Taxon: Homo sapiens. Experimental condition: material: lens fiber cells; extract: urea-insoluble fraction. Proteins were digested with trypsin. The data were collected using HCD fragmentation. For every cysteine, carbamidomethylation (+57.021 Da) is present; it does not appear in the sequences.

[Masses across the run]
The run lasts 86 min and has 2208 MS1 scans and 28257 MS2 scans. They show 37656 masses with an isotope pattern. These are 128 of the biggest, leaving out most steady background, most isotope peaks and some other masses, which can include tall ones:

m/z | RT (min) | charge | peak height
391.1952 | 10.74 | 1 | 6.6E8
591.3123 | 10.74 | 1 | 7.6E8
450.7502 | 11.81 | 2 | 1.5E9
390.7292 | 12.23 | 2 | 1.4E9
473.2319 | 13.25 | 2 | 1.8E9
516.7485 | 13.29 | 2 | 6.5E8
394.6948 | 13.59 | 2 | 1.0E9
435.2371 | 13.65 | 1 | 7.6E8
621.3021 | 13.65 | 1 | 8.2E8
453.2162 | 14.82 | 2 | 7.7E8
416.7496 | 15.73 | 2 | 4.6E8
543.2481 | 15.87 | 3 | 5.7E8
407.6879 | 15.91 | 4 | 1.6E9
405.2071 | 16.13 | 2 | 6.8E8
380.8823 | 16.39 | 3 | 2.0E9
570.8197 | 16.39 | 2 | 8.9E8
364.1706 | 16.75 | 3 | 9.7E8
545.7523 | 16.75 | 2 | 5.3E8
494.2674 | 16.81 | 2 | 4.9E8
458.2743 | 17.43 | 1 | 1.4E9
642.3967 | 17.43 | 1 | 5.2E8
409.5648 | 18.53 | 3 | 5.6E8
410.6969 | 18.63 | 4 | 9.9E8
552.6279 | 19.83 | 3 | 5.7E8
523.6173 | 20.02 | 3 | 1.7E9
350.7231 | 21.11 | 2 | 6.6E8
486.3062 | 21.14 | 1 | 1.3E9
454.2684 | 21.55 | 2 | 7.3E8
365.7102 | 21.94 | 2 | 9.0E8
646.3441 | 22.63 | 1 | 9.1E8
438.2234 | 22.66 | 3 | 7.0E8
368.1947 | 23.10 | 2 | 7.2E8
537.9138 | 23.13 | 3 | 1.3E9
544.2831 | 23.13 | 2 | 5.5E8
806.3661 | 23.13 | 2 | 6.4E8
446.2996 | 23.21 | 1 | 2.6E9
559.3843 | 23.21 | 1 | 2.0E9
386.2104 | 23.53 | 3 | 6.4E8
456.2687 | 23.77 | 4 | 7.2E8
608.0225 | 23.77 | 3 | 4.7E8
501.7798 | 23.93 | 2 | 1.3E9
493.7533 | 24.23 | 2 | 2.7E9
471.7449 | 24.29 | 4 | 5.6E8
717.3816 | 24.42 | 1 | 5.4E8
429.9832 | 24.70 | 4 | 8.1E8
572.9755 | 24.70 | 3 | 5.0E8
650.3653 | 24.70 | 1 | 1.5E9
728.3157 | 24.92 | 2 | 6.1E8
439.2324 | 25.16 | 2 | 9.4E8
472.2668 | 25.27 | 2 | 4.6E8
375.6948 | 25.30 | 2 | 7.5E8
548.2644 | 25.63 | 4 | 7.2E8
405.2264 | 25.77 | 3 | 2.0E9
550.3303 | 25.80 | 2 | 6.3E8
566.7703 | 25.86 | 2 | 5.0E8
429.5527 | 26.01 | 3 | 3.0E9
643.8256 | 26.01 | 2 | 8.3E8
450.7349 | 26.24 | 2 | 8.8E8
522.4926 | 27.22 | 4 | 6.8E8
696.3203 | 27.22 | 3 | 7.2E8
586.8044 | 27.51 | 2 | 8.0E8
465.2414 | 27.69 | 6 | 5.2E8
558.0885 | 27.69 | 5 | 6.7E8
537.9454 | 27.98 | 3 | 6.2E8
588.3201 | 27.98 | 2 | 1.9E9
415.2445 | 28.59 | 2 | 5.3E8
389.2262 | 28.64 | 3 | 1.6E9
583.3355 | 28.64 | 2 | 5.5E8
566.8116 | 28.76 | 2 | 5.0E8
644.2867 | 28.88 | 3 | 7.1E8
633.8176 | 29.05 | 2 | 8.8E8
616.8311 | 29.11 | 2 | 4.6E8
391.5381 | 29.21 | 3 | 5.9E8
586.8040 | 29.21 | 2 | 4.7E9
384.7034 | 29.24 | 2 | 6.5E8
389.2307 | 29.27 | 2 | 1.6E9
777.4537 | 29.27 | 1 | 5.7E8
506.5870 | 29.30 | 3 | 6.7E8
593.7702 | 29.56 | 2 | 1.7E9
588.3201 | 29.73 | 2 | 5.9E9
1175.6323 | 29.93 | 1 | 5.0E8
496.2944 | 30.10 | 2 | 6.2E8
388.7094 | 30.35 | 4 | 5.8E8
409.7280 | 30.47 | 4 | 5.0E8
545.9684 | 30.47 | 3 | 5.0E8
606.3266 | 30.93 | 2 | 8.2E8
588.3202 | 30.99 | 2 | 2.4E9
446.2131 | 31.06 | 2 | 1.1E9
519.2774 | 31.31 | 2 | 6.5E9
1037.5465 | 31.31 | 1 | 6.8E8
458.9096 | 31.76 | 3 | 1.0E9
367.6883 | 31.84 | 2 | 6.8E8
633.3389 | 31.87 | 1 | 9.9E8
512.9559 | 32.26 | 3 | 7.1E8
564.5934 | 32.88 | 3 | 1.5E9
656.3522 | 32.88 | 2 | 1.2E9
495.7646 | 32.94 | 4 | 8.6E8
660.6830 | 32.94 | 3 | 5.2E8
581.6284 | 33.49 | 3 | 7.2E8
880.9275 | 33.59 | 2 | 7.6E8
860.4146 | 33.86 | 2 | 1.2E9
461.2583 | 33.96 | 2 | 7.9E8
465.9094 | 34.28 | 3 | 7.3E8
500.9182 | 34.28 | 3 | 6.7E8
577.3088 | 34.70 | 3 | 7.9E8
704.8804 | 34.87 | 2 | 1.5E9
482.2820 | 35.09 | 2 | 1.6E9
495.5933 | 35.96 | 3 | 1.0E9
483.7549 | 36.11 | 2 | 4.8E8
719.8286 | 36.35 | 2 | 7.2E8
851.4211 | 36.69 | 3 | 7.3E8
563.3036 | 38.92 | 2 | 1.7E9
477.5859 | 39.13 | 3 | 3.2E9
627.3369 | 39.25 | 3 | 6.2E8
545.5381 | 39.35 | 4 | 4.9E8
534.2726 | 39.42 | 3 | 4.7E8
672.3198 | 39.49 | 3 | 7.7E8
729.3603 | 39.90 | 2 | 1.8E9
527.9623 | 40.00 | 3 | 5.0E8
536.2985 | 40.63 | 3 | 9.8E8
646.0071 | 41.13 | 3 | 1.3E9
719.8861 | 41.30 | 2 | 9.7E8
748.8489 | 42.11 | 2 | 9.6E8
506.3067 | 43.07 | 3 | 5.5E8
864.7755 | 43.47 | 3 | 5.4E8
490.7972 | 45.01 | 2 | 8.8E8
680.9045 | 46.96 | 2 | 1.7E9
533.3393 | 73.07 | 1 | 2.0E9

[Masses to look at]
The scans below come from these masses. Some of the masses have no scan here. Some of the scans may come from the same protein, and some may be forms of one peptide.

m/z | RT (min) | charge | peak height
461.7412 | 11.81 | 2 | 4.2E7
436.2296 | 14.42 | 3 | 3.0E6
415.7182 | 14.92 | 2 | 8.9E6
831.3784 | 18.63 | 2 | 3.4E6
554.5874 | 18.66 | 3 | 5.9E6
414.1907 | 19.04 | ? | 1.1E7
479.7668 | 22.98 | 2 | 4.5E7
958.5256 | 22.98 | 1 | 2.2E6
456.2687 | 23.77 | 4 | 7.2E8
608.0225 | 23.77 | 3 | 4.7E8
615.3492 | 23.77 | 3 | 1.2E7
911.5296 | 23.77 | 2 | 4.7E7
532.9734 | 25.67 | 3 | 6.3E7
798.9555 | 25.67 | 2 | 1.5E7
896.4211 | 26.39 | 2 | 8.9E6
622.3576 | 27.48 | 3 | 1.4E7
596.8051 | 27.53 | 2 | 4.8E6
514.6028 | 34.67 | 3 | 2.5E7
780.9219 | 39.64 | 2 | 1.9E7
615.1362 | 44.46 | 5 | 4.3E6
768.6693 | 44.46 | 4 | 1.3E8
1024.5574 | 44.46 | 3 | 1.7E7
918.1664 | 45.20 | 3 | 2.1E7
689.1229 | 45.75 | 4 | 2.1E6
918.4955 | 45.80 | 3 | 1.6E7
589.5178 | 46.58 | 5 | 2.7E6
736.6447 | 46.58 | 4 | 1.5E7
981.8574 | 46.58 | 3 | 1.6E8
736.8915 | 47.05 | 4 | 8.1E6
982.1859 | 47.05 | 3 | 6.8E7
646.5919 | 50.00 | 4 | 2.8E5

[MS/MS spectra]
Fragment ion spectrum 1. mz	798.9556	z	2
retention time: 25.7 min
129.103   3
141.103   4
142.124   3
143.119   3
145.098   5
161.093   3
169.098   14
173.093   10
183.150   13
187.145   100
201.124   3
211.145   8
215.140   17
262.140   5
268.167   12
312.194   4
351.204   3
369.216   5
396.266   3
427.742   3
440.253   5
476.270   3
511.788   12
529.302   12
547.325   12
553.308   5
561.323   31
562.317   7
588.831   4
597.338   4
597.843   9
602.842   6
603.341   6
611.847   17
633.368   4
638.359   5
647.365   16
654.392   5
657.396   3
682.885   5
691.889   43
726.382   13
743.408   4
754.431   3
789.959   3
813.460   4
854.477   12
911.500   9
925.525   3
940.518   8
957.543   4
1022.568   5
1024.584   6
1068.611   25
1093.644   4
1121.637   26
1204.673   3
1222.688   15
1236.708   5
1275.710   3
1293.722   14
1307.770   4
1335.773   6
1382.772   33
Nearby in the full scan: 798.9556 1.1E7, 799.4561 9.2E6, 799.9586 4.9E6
Sequence: TIPITREEKPAVTAA (0.99)
Protein: Alpha-crystallin B chain (CRYAB, P02511)
Fragment ions: internal PA-CO = 141.103, internal TA-CO = 145.098, y2 = 161.093, internal PA = 169.098, internal TA = 173.093, internal IP-CO = 183.150, a2 = 187.145, internal VT = 201.124, internal IP = 211.145, b2 = 215.140, y3 = 262.140, internal PAV = 268.167, b3 = 312.194, internal PAVT = 369.216, internal KPAV = 396.266, internal PAVTA = 440.253, y6 = 529.302, internal PITRE = 597.338, y7 = 657.396, y13-H2O^2+ = 682.885, y13^2+ = 691.889, internal PITREE = 726.382, b14^2+ = 754.431, b8 = 940.518, b9 = 1068.611, b11 = 1236.708, a12 = 1307.770, b12 = 1335.773, y13 = 1382.772

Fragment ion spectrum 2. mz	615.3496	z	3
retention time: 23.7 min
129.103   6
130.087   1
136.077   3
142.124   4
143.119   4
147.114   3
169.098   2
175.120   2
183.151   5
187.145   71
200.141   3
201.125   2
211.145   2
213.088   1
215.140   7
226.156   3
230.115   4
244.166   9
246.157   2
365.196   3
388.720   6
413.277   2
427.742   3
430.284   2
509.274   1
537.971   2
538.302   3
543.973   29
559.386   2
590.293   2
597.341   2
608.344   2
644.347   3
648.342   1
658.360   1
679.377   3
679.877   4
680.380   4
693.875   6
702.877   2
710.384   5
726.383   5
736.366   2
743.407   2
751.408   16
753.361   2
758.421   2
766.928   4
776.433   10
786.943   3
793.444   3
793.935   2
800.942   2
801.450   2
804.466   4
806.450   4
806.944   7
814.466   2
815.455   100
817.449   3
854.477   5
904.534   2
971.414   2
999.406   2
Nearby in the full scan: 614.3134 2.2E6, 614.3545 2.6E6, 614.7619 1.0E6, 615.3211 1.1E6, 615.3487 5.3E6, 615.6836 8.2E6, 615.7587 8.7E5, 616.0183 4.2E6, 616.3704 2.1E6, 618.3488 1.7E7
Sequence: no confident match

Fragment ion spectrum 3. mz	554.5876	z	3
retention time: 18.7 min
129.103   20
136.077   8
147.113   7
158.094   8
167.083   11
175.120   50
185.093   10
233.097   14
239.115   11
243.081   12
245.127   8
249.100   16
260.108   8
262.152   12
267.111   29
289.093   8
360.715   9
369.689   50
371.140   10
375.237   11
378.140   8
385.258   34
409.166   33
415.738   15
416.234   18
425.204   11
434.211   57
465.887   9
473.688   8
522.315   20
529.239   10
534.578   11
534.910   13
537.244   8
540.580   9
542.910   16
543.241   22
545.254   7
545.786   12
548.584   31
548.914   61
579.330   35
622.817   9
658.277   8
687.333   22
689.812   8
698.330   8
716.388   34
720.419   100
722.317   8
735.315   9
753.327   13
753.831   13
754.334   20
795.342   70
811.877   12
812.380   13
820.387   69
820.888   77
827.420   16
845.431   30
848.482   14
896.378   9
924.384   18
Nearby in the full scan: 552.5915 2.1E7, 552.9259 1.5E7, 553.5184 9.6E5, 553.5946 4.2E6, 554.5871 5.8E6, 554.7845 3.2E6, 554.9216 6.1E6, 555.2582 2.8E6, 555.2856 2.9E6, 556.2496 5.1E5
Sequence: HEERQDEHGFISR with a sodium ion in place of a proton (+21.982 Da) (unlocalised) (0.90)
Protein: Alpha-crystallin B chain (CRYAB, P02511)
Fragment ions: y1-NH3 = 158.094, y1 = 175.120, a2 = 239.115, y2-NH3 = 245.127, b2-H2O = 249.100, y2 = 262.152, b2 = 267.111, y3 = 375.237, b3-H2O = 378.140, y7-H2O^2+ = 425.204, y7^2+ = 434.211, y11^3+ = 465.887, b7^2+ = 473.688, internal ERQD = 529.239, parent-H2O^3+ = 548.584, parent-NH3^3+ = 548.914, y5 = 579.330, y11-NH3^2+ = 689.812, y11^2+ = 698.330, y6 = 716.388, b12-H2O^2+ = 735.315, y12-NH3^2+ = 754.334, b6 = 795.342

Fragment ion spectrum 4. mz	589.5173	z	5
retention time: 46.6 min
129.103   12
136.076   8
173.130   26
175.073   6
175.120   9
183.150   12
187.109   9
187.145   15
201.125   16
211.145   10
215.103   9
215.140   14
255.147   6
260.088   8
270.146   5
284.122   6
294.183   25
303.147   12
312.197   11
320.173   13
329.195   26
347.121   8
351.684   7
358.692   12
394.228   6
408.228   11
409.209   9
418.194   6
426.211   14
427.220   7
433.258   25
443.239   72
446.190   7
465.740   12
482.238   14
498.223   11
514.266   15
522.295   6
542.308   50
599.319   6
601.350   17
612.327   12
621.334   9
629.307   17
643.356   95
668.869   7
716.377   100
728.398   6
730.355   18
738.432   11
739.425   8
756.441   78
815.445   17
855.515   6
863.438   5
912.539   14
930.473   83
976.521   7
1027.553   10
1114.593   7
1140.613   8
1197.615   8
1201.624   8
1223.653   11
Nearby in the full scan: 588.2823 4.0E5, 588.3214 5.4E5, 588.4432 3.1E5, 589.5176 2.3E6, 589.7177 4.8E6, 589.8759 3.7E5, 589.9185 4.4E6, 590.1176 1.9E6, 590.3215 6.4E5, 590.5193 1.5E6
Sequence: YRIPADVDPLTITSSLSSDGVLTVNGPR (0.99)
Protein: Alpha-crystallin B chain (CRYAB, P02511)
Fragment ions: imm(Y) = 136.076, internal SL-CO = 173.130, internal SS = 175.073, y1 = 175.120, internal IP-CO = 183.150, internal DV-CO = 187.109, internal LT-CO = 187.145, internal SL = 201.125, internal IP = 211.145, internal DV = 215.103, internal LT = 215.140, y2-NH3 = 255.147, internal SDG = 260.088, b2-NH3 = 303.147, b2 = 320.173, y3 = 329.195, internal SSDG = 347.121, b6^2+ = 358.692, b7^2+ = 408.228, y4-NH3 = 426.211, internal DPLT = 427.220, b3 = 433.258, y4 = 443.239, b8^2+ = 465.740, internal PADVD = 498.223, b9^2+ = 514.266, y5 = 542.308, b5 = 601.350, b11-H2O^2+ = 612.327, b11^2+ = 621.334, y6 = 643.356, b12-H2O^2+ = 668.869, b6 = 716.377, b13^2+ = 728.398, y7-H2O = 738.432, y7 = 756.441, b7 = 815.445, y8 = 855.515, y9 = 912.539, b8 = 930.473, y10 = 1027.553, y11 = 1114.593, b10 = 1140.613, y12 = 1201.624, b11-H2O = 1223.653

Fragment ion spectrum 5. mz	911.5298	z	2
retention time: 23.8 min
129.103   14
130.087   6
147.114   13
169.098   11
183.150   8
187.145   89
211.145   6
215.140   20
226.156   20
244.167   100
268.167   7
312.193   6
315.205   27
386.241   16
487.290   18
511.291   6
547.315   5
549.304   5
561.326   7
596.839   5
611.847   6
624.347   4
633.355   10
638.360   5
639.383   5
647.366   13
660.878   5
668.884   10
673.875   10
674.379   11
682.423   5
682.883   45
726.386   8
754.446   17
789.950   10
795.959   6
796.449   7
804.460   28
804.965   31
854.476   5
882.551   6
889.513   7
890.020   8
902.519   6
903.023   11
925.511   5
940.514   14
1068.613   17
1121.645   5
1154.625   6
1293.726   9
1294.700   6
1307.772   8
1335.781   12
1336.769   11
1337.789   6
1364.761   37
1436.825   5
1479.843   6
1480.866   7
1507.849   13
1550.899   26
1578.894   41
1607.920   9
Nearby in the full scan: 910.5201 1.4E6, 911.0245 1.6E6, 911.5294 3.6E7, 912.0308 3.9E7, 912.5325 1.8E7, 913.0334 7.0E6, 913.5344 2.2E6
Relative to scan 1, this peptide measures about 225.15 Da heavier. Shared peaks include scan 1's b2, b3, b8, b9 and b12. Moved by the same mass: scan 1's y2 to 386.241 (y4 here), y3 to 487.290 (y5 here), y6 to 754.446 (y8 here), y7 to 882.551 (y9 here), y13 to 1607.920 (y15 here).
Sequence: TIPITREEKPAVTAAPK (0.99)
Protein: Alpha-crystallin B chain (CRYAB, P02511)
Fragment ions: y1-H2O = 129.103, y1-NH3 = 130.087, y1 = 147.114, internal PA = 169.098, internal IP-CO = 183.150, a2 = 187.145, internal IP = 211.145, b2 = 215.140, y2-H2O = 226.156, y2 = 244.167, internal PAV = 268.167, b3 = 312.193, y3 = 315.205, y4 = 386.241, y5 = 487.290, internal PAVTAA = 511.291, y7-H2O = 639.383, b6 = 682.423, internal PITREE = 726.386, y8 = 754.446, b15^2+ = 789.950, y15^2+ = 804.460, y15^2+ isotope = 804.965, y9 = 882.551, parent-H2O^2+ = 902.519, parent-NH3^2+ = 903.023, b8 = 940.514, b9 = 1068.613, a12 = 1307.772, b12 = 1335.781, b13 = 1436.825, b14 = 1507.849, a15 = 1550.899, b15 = 1578.894, y15 = 1607.920

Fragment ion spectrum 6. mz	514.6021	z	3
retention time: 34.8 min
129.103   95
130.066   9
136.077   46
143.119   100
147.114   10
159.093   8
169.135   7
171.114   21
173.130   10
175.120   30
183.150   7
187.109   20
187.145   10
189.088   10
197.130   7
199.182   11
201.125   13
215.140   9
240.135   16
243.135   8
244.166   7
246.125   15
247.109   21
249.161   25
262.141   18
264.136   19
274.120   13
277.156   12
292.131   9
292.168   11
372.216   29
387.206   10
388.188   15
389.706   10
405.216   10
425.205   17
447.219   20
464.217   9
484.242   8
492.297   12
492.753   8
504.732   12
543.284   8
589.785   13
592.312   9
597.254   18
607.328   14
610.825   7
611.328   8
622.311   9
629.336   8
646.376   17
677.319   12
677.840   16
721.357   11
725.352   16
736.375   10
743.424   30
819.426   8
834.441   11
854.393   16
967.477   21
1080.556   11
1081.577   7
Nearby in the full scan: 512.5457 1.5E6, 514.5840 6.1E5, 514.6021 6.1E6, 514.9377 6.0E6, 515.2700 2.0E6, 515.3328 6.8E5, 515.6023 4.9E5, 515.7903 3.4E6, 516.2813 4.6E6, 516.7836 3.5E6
Sequence: no peptide assigned

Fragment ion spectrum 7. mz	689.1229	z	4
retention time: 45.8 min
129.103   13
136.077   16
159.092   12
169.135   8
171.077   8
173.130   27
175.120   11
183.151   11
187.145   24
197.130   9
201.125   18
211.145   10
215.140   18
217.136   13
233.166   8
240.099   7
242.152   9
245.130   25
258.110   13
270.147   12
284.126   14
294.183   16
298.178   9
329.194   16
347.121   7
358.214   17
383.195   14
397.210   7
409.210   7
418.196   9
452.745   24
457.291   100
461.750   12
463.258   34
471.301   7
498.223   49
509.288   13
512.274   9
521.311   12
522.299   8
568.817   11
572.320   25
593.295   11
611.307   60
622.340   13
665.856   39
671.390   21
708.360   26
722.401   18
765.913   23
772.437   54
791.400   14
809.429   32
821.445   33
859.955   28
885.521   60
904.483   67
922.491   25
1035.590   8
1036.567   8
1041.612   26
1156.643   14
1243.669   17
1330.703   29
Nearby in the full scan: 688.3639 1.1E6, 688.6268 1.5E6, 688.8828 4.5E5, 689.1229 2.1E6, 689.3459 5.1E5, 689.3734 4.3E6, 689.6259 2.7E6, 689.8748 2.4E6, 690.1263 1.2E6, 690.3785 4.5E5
Sequence: IPADVDPLTITSSLSSDGVLTVN[Deamidated]GPRK (0.95)
Protein: Alpha-crystallin B chain (CRYAB, P02511)
Fragment ions: y1-H2O = 129.103, internal SL-CO = 173.130, a2 = 183.151, internal LT-CO = 187.145, internal LT-H2O = 197.130, internal SL = 201.125, b2 = 211.145, internal LT = 215.140, internal PAD = 284.126, internal SSDG = 347.121, internal PADV = 383.195, b4 = 397.210, y4 = 457.291, internal PADVD = 498.223, y10^2+ = 521.311, y5 = 572.320, b6-H2O = 593.295, b6 = 611.307, y12^2+ = 622.340, y13^2+ = 665.856, y6 = 671.390, b7 = 708.360, y14^2+ = 722.401, y15^2+ = 765.913, y7 = 772.437, y16^2+ = 809.429, b8 = 821.445, y17^2+ = 859.955, y8 = 885.521, b9-H2O = 904.483, b9 = 922.491, y10 = 1041.612, y11 = 1156.643, y12 = 1243.669, y13 = 1330.703

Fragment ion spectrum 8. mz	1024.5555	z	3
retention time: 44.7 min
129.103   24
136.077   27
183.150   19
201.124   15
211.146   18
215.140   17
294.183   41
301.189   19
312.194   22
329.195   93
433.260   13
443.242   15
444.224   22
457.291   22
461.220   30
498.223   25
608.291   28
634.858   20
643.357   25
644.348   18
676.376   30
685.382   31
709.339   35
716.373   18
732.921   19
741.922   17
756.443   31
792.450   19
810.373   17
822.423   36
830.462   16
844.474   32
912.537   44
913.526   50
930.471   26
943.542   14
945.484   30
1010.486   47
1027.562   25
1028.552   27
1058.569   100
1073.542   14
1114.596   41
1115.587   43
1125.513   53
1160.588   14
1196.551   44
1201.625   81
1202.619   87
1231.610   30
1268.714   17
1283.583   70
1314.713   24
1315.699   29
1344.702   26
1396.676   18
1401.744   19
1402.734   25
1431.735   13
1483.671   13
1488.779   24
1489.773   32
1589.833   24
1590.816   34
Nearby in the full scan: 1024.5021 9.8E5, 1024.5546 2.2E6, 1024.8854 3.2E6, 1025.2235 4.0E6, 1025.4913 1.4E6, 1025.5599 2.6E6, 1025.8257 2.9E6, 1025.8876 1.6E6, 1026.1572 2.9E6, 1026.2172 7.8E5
Relative to scan 4, this peptide measures about 128.09 Da heavier. Shared peaks include scan 4's y3, y4, y6, y7, y9, y10, y11 and y12. Shifted by that mass, divided by the ion's charge: that scan's b6 to 844.474 (b7 here), b7 to 943.542 (b8 here), b8 to 1058.569 (b9 here), b10 to 1268.714 (b11 here), b11^2+ to 685.382 (b12^2+ here).
Sequence: KYRIPADVDPLTITSSLSSDGVLTVNGPR (0.99)
Protein: Alpha-crystallin B chain (CRYAB, P02511)
Fragment ions: imm(Y) = 136.077, internal PLT-H2O = 294.183, internal PLT = 312.194, y3 = 329.195, internal YRI = 433.260, y4 = 443.242, internal PADVD = 498.223, b11^2+ = 634.858, y6 = 643.357, b12-H2O^2+ = 676.376, b12^2+ = 685.382, b13-H2O^2+ = 732.921, b13^2+ = 741.922, y7 = 756.443, b14^2+ = 792.450, b7 = 844.474, y9 = 912.537, b8 = 943.542, y10 = 1027.562, b9 = 1058.569, y11 = 1114.596, y12 = 1201.625, y12 isotope = 1202.619, b11 = 1268.714, y13 = 1314.713, y14 = 1401.744, y15 = 1488.779, y15 isotope = 1489.773, y16 = 1589.833

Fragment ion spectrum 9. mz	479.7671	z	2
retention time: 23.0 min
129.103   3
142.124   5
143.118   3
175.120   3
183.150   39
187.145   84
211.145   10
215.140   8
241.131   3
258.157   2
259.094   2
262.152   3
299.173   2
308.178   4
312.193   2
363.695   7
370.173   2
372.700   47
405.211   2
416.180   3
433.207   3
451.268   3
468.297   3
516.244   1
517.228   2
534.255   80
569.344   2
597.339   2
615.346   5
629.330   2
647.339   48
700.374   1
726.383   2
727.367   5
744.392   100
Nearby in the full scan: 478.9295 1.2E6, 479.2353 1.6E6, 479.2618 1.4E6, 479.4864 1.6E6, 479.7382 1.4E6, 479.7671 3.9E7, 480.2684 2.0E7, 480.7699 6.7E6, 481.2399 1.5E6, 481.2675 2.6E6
Relative to scan 1, this peptide measures about 638.38 Da lighter. The peaks in common include that scan's b2 and b3. Moved by the same mass, divided by the ion's charge: scan 1's y13 to 744.392 (y6 here), y13^2+ to 372.700 (y6^2+ here).
Sequence: TIPITREE (0.99)
Protein: Alpha-crystallin B chain (CRYAB, P02511)
Fragment ions: internal IP-CO = 183.150, a2 = 187.145, internal IP = 211.145, b2 = 215.140, internal TR = 258.157, y2-H2O = 259.094, b3 = 312.193, y6-H2O^2+ = 363.695, y6^2+ = 372.700, y3-NH3 = 416.180, y3 = 433.207, internal PITR = 468.297, y4-H2O = 516.244, y4-NH3 = 517.228, y4 = 534.255, internal PITRE = 597.339, y5-H2O = 629.330, y5 = 647.339, y6-H2O = 726.383, y6-NH3 = 727.367, y6 = 744.392

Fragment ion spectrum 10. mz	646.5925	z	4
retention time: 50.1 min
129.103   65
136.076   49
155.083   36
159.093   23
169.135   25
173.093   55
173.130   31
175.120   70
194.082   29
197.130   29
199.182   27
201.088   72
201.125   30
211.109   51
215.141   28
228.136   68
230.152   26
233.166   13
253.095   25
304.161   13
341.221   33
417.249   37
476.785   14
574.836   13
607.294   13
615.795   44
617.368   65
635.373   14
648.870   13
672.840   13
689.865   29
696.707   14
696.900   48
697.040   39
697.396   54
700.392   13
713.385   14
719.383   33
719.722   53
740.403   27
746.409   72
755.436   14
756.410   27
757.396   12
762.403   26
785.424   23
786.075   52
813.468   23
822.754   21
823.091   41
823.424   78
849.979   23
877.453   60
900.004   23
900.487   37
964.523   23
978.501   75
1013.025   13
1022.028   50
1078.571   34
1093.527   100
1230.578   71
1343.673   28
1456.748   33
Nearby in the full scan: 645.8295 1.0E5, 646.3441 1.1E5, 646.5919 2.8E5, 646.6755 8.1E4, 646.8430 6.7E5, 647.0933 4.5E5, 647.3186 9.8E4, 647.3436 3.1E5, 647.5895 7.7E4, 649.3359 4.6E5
Sequence: VQAELDETKIILHN[Deamidated]TMESLLER (0.99)
Protein: Synaptobrevin homolog YKT6 (YKT6, O15498)
Fragment ions: internal AE-CO = 173.093, internal SL-CO = 173.130, y1 = 175.120, internal AE = 201.088, internal SL = 201.125, b2-NH3 = 211.109, b2 = 228.136, internal TK = 230.152, internal HN[Deamidated] = 253.095, y2 = 304.161, y3 = 417.249, y10-NH3^2+ = 607.294, y10^2+ = 615.795, y5 = 617.368, y18^3+ = 719.383, y18^3+ isotope = 719.722, y6 = 746.409, y19^3+ = 762.403, y13^2+ = 785.424, y20^3+ = 786.075, y7 = 877.453, y15^2+ = 900.004, y16^2+ = 964.523, y8 = 978.501, y17-H2O^2+ = 1013.025, y17^2+ = 1022.028, y18^2+ = 1078.571, y9 = 1093.527, y10 = 1230.578, y11 = 1343.673, y12 = 1456.748

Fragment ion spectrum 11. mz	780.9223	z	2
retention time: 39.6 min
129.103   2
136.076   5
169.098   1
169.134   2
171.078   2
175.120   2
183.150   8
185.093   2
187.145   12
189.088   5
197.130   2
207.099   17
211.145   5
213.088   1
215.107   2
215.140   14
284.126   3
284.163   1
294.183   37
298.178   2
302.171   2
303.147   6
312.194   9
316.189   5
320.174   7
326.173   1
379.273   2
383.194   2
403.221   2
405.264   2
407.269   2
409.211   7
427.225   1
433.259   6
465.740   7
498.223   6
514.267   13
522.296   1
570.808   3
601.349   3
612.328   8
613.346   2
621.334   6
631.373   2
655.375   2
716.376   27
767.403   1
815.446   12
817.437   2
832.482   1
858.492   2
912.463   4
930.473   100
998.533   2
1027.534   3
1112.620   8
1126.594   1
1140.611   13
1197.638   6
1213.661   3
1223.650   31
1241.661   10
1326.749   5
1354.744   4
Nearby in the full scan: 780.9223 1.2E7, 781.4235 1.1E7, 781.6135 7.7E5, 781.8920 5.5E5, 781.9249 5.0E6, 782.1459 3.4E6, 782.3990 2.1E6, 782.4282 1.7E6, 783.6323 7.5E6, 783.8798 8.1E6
Compared with scan 4, this peptide measures about 1382.72 Da lighter. Recurring here: that scan's b5, b6, b7, b8, b8^2+, b9^2+, b10 and b11^2+.
Sequence: YRIPADVDPLTITS (0.99)
Protein: Alpha-crystallin B chain (CRYAB, P02511)
Fragment ions: imm(Y) = 136.076, internal PA = 169.098, internal IP-CO = 183.150, internal DP-CO = 185.093, internal LT-CO = 187.145, y2-H2O = 189.088, internal LT-H2O = 197.130, y2 = 207.099, internal IP = 211.145, internal DP = 213.088, internal LT = 215.140, internal PAD = 284.126, internal PLT-H2O = 294.183, internal TIT-H2O = 298.178, y3-H2O = 302.171, b2-NH3 = 303.147, internal PLT = 312.194, internal TIT = 316.189, b2 = 320.174, internal DPL = 326.173, internal PADV = 383.194, y4-H2O = 403.221, a3 = 405.264, internal DPLT = 427.225, b3 = 433.259, b8^2+ = 465.740, internal PADVD = 498.223, b9^2+ = 514.267, b10^2+ = 570.808, b5 = 601.349, b11-H2O^2+ = 612.328, b11^2+ = 621.334, y6 = 631.373, b6 = 716.376, b7 = 815.446, b8-H2O = 912.463, b8 = 930.473, b9 = 1027.534, a10 = 1112.620, b10 = 1140.611, a11 = 1213.661, b11-H2O = 1223.650, b11 = 1241.661, a12 = 1326.749, b12 = 1354.744

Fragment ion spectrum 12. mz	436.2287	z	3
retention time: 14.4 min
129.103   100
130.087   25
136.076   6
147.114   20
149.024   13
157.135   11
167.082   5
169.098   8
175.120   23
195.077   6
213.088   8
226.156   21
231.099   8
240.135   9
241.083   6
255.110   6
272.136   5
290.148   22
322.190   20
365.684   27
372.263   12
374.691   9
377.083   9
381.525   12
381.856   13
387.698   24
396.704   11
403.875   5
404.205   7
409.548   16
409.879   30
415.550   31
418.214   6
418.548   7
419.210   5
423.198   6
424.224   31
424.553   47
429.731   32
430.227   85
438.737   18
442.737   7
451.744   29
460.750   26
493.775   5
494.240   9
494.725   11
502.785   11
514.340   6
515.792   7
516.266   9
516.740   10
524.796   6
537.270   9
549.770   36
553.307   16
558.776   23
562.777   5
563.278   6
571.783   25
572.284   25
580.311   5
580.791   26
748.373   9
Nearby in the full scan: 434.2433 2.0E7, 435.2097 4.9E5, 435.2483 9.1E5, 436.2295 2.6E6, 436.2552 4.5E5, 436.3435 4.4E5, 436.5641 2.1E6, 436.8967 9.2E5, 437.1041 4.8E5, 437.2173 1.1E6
Sequence: unidentified

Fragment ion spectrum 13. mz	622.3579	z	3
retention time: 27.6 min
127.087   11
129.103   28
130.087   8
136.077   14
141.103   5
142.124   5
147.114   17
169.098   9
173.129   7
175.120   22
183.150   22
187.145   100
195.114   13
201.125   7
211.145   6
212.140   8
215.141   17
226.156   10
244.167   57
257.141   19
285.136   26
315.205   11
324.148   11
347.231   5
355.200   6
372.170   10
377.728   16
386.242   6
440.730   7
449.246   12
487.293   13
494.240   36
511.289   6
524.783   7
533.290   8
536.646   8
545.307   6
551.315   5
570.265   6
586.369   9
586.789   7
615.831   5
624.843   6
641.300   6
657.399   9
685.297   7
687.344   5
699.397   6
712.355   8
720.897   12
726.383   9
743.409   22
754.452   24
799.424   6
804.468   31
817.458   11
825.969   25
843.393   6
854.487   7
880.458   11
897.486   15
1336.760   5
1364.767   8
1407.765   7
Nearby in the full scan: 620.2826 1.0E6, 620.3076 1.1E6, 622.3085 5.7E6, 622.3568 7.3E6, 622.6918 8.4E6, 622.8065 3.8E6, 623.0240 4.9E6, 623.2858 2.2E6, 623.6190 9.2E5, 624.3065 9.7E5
Sequence: unknown

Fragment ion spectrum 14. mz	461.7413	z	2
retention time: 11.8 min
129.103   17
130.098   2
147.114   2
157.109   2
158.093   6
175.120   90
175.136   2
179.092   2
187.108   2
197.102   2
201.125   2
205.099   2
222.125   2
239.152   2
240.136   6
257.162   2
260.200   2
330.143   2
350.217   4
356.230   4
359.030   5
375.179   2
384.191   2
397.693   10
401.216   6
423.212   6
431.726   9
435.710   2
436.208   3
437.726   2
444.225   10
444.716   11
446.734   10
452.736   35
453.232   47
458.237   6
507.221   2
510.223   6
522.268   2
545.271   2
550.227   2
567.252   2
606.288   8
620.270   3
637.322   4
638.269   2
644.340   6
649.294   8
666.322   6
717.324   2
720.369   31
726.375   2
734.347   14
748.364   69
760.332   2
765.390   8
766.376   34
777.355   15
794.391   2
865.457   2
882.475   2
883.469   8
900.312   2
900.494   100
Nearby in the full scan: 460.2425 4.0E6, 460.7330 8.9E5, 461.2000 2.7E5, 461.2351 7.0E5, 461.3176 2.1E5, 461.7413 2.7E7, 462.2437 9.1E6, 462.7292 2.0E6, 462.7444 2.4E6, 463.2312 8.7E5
Sequence: not identified

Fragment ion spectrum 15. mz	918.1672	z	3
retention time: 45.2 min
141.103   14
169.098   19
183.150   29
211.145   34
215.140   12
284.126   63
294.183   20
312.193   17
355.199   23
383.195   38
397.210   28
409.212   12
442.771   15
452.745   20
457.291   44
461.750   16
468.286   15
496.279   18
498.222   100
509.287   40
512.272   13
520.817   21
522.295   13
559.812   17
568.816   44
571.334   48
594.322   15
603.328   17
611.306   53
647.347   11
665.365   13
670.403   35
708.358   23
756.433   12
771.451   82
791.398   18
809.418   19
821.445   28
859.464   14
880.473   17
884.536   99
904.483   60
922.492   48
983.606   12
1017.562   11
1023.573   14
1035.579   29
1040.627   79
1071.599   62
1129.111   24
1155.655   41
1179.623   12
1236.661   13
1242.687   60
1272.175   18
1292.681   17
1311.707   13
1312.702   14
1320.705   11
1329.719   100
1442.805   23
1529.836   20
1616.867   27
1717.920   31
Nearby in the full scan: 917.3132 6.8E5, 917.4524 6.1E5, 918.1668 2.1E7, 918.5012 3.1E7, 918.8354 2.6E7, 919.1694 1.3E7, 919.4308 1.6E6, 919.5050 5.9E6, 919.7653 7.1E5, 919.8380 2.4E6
Against scan 7, the neutral mass is about 0.98 Da lighter. The peaks in common include that scan's b2, b4, b6, b7, b8, b9 and y4. Moved by the same mass: that scan's y5 to 571.334, y6 to 670.403, y7 to 771.451, y8 to 884.536, y10 to 1040.627.
Sequence: IPADVDPLTITSSLSSDGVLTVNGPRK (0.85) or PIADVDPLTITSSLSSDGVLTVNGPRK (0.10)
Protein: Alpha-crystallin B chain (CRYAB, P02511)
Fragment ions, taking the likeliest candidate: internal PA-CO = 141.103, internal PA = 169.098, a2 = 183.150, b2 = 211.145, internal LT = 215.140, internal PAD = 284.126, internal PLT-H2O = 294.183, internal PLT = 312.193, internal PADV = 383.195, b4 = 397.210, y8^2+ = 442.771, y4 = 457.291, a5 = 468.286, b5 = 496.279, internal PADVD = 498.222, y10^2+ = 520.817, y5 = 571.334, b6 = 611.306, y13^2+ = 665.365, y6 = 670.403, b7 = 708.358, y7 = 771.451, b8 = 821.445, y17^2+ = 859.464, y26^3+ = 880.473, y8 = 884.536, b9-H2O = 904.483, b9 = 922.492, y9 = 983.606, b10-H2O = 1017.562, b10 = 1035.579, y10 = 1040.627, y21^2+ = 1071.599, y22^2+ = 1129.111, y11 = 1155.655, y12 = 1242.687, b13-H2O = 1292.681, y13-H2O = 1311.707, y13-NH3 = 1312.702, y13 = 1329.719, y14 = 1442.805, y15 = 1529.836, y16 = 1616.867, y17 = 1717.920

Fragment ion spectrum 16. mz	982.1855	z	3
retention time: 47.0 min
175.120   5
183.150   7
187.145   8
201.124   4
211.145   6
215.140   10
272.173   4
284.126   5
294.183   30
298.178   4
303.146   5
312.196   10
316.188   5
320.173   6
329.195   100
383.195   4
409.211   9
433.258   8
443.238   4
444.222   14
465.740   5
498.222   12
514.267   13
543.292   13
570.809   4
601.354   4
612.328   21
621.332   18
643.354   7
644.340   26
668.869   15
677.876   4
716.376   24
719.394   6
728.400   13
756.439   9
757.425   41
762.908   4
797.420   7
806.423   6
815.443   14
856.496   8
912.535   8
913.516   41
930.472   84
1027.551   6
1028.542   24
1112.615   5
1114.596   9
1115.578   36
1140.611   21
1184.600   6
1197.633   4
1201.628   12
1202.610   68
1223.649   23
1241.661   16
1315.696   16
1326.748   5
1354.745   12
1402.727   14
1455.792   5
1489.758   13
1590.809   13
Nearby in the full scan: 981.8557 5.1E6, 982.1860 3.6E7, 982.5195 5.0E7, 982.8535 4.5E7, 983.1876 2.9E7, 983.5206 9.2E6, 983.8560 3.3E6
Compared with scan 4, this peptide measures about 0.98 Da heavier. Recurring here: scan 4's b8, b8^2+, b9^2+, b10, b11^2+, b13^2+, y1 and y3. Moved by the same mass: scan 4's y4 to 444.222, y5 to 543.292, y6 to 644.340, y7 to 757.425, y8 to 856.496.
Sequence: YRIPADVDPLTITSSLSSDGVLTVN[Deamidated]GPR (0.99)
Protein: Alpha-crystallin B chain (CRYAB, P02511)
Fragment ions: y1 = 175.120, internal IP-CO = 183.150, internal LT-CO = 187.145, internal SL = 201.124, internal IP = 211.145, internal LT = 215.140, y2 = 272.173, internal PAD = 284.126, internal PLT-H2O = 294.183, internal TIT-H2O = 298.178, b2-NH3 = 303.146, internal PLT = 312.196, internal TIT = 316.188, b2 = 320.173, y3 = 329.195, internal PADV = 383.195, b3 = 433.258, y4 = 444.222, b8^2+ = 465.740, internal PADVD = 498.222, b9^2+ = 514.267, y5 = 543.292, b10^2+ = 570.809, b5 = 601.354, b11-H2O^2+ = 612.328, b11^2+ = 621.332, y6 = 644.340, b12-H2O^2+ = 668.869, b12^2+ = 677.876, b6 = 716.376, b13-H2O^2+ = 719.394, b13^2+ = 728.400, y7 = 757.425, b14-H2O^2+ = 762.908, b15-H2O^2+ = 806.423, b7 = 815.443, y8 = 856.496, y9 = 913.516, b8 = 930.472, y10 = 1028.542, a10 = 1112.615, y11 = 1115.578, b10 = 1140.611, y12-H2O = 1184.600, b23^2+ = 1201.628, y12 = 1202.610, b11-H2O = 1223.649, b11 = 1241.661, y13 = 1315.696, a12 = 1326.748, b12 = 1354.745, y14 = 1402.727, b13 = 1455.792, y15 = 1489.758, y16 = 1590.809

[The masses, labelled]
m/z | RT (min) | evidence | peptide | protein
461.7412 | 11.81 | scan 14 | unlabelled | -
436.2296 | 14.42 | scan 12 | unlabelled | -
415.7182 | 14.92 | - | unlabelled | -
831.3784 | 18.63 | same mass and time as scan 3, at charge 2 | HEERQDEHGFISR + a sodium ion in place of a proton (+21.982 Da) (site open) | CRYAB
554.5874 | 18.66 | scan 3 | HEERQDEHGFISR plus a sodium ion in place of a proton (+21.982 Da), site not determined | CRYAB
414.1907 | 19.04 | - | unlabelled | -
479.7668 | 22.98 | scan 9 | TIPITREE | CRYAB
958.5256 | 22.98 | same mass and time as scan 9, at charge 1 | TIPITREE | CRYAB
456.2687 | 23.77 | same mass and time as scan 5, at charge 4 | TIPITREEKPAVTAAPK | CRYAB
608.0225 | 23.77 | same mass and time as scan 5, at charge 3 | TIPITREEKPAVTAAPK | CRYAB
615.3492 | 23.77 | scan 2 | unlabelled | -
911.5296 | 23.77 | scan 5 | TIPITREEKPAVTAAPK | CRYAB
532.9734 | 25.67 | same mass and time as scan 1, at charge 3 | TIPITREEKPAVTAA | CRYAB
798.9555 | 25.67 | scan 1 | TIPITREEKPAVTAA | CRYAB
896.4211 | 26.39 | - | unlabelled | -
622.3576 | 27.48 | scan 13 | unlabelled | -
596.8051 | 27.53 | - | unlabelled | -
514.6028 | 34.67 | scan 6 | unlabelled | -
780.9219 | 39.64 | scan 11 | YRIPADVDPLTITS | CRYAB
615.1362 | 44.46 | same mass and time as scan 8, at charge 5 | KYRIPADVDPLTITSSLSSDGVLTVNGPR | CRYAB
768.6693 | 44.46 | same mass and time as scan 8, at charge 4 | KYRIPADVDPLTITSSLSSDGVLTVNGPR | CRYAB
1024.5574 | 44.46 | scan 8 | KYRIPADVDPLTITSSLSSDGVLTVNGPR | CRYAB
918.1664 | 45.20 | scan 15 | IPADVDPLTITSSLSSDGVLTVNGPRK | CRYAB
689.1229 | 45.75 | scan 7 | IPADVDPLTITSSLSSDGVLTVN[Deamidated]GPRK | CRYAB
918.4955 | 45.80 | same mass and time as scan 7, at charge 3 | IPADVDPLTITSSLSSDGVLTVN[Deamidated]GPRK | CRYAB
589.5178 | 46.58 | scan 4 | YRIPADVDPLTITSSLSSDGVLTVNGPR | CRYAB
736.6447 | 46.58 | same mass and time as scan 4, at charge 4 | YRIPADVDPLTITSSLSSDGVLTVNGPR | CRYAB
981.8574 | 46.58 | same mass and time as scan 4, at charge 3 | YRIPADVDPLTITSSLSSDGVLTVNGPR | CRYAB
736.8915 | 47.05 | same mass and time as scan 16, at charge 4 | YRIPADVDPLTITSSLSSDGVLTVN[Deamidated]GPR | CRYAB
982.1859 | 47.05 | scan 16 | YRIPADVDPLTITSSLSSDGVLTVN[Deamidated]GPR | CRYAB
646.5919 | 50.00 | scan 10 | VQAELDETKIILHN[Deamidated]TMESLLER | YKT6

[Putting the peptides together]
- Scans 1, 3, 4, 5, 7, 8, 9, 11, 15 and 16: 8 peptides of Alpha-crystallin B chain (CRYAB, P02511). These scans cover residues 104-116, 121-150 and 158-174 of its 175 residues.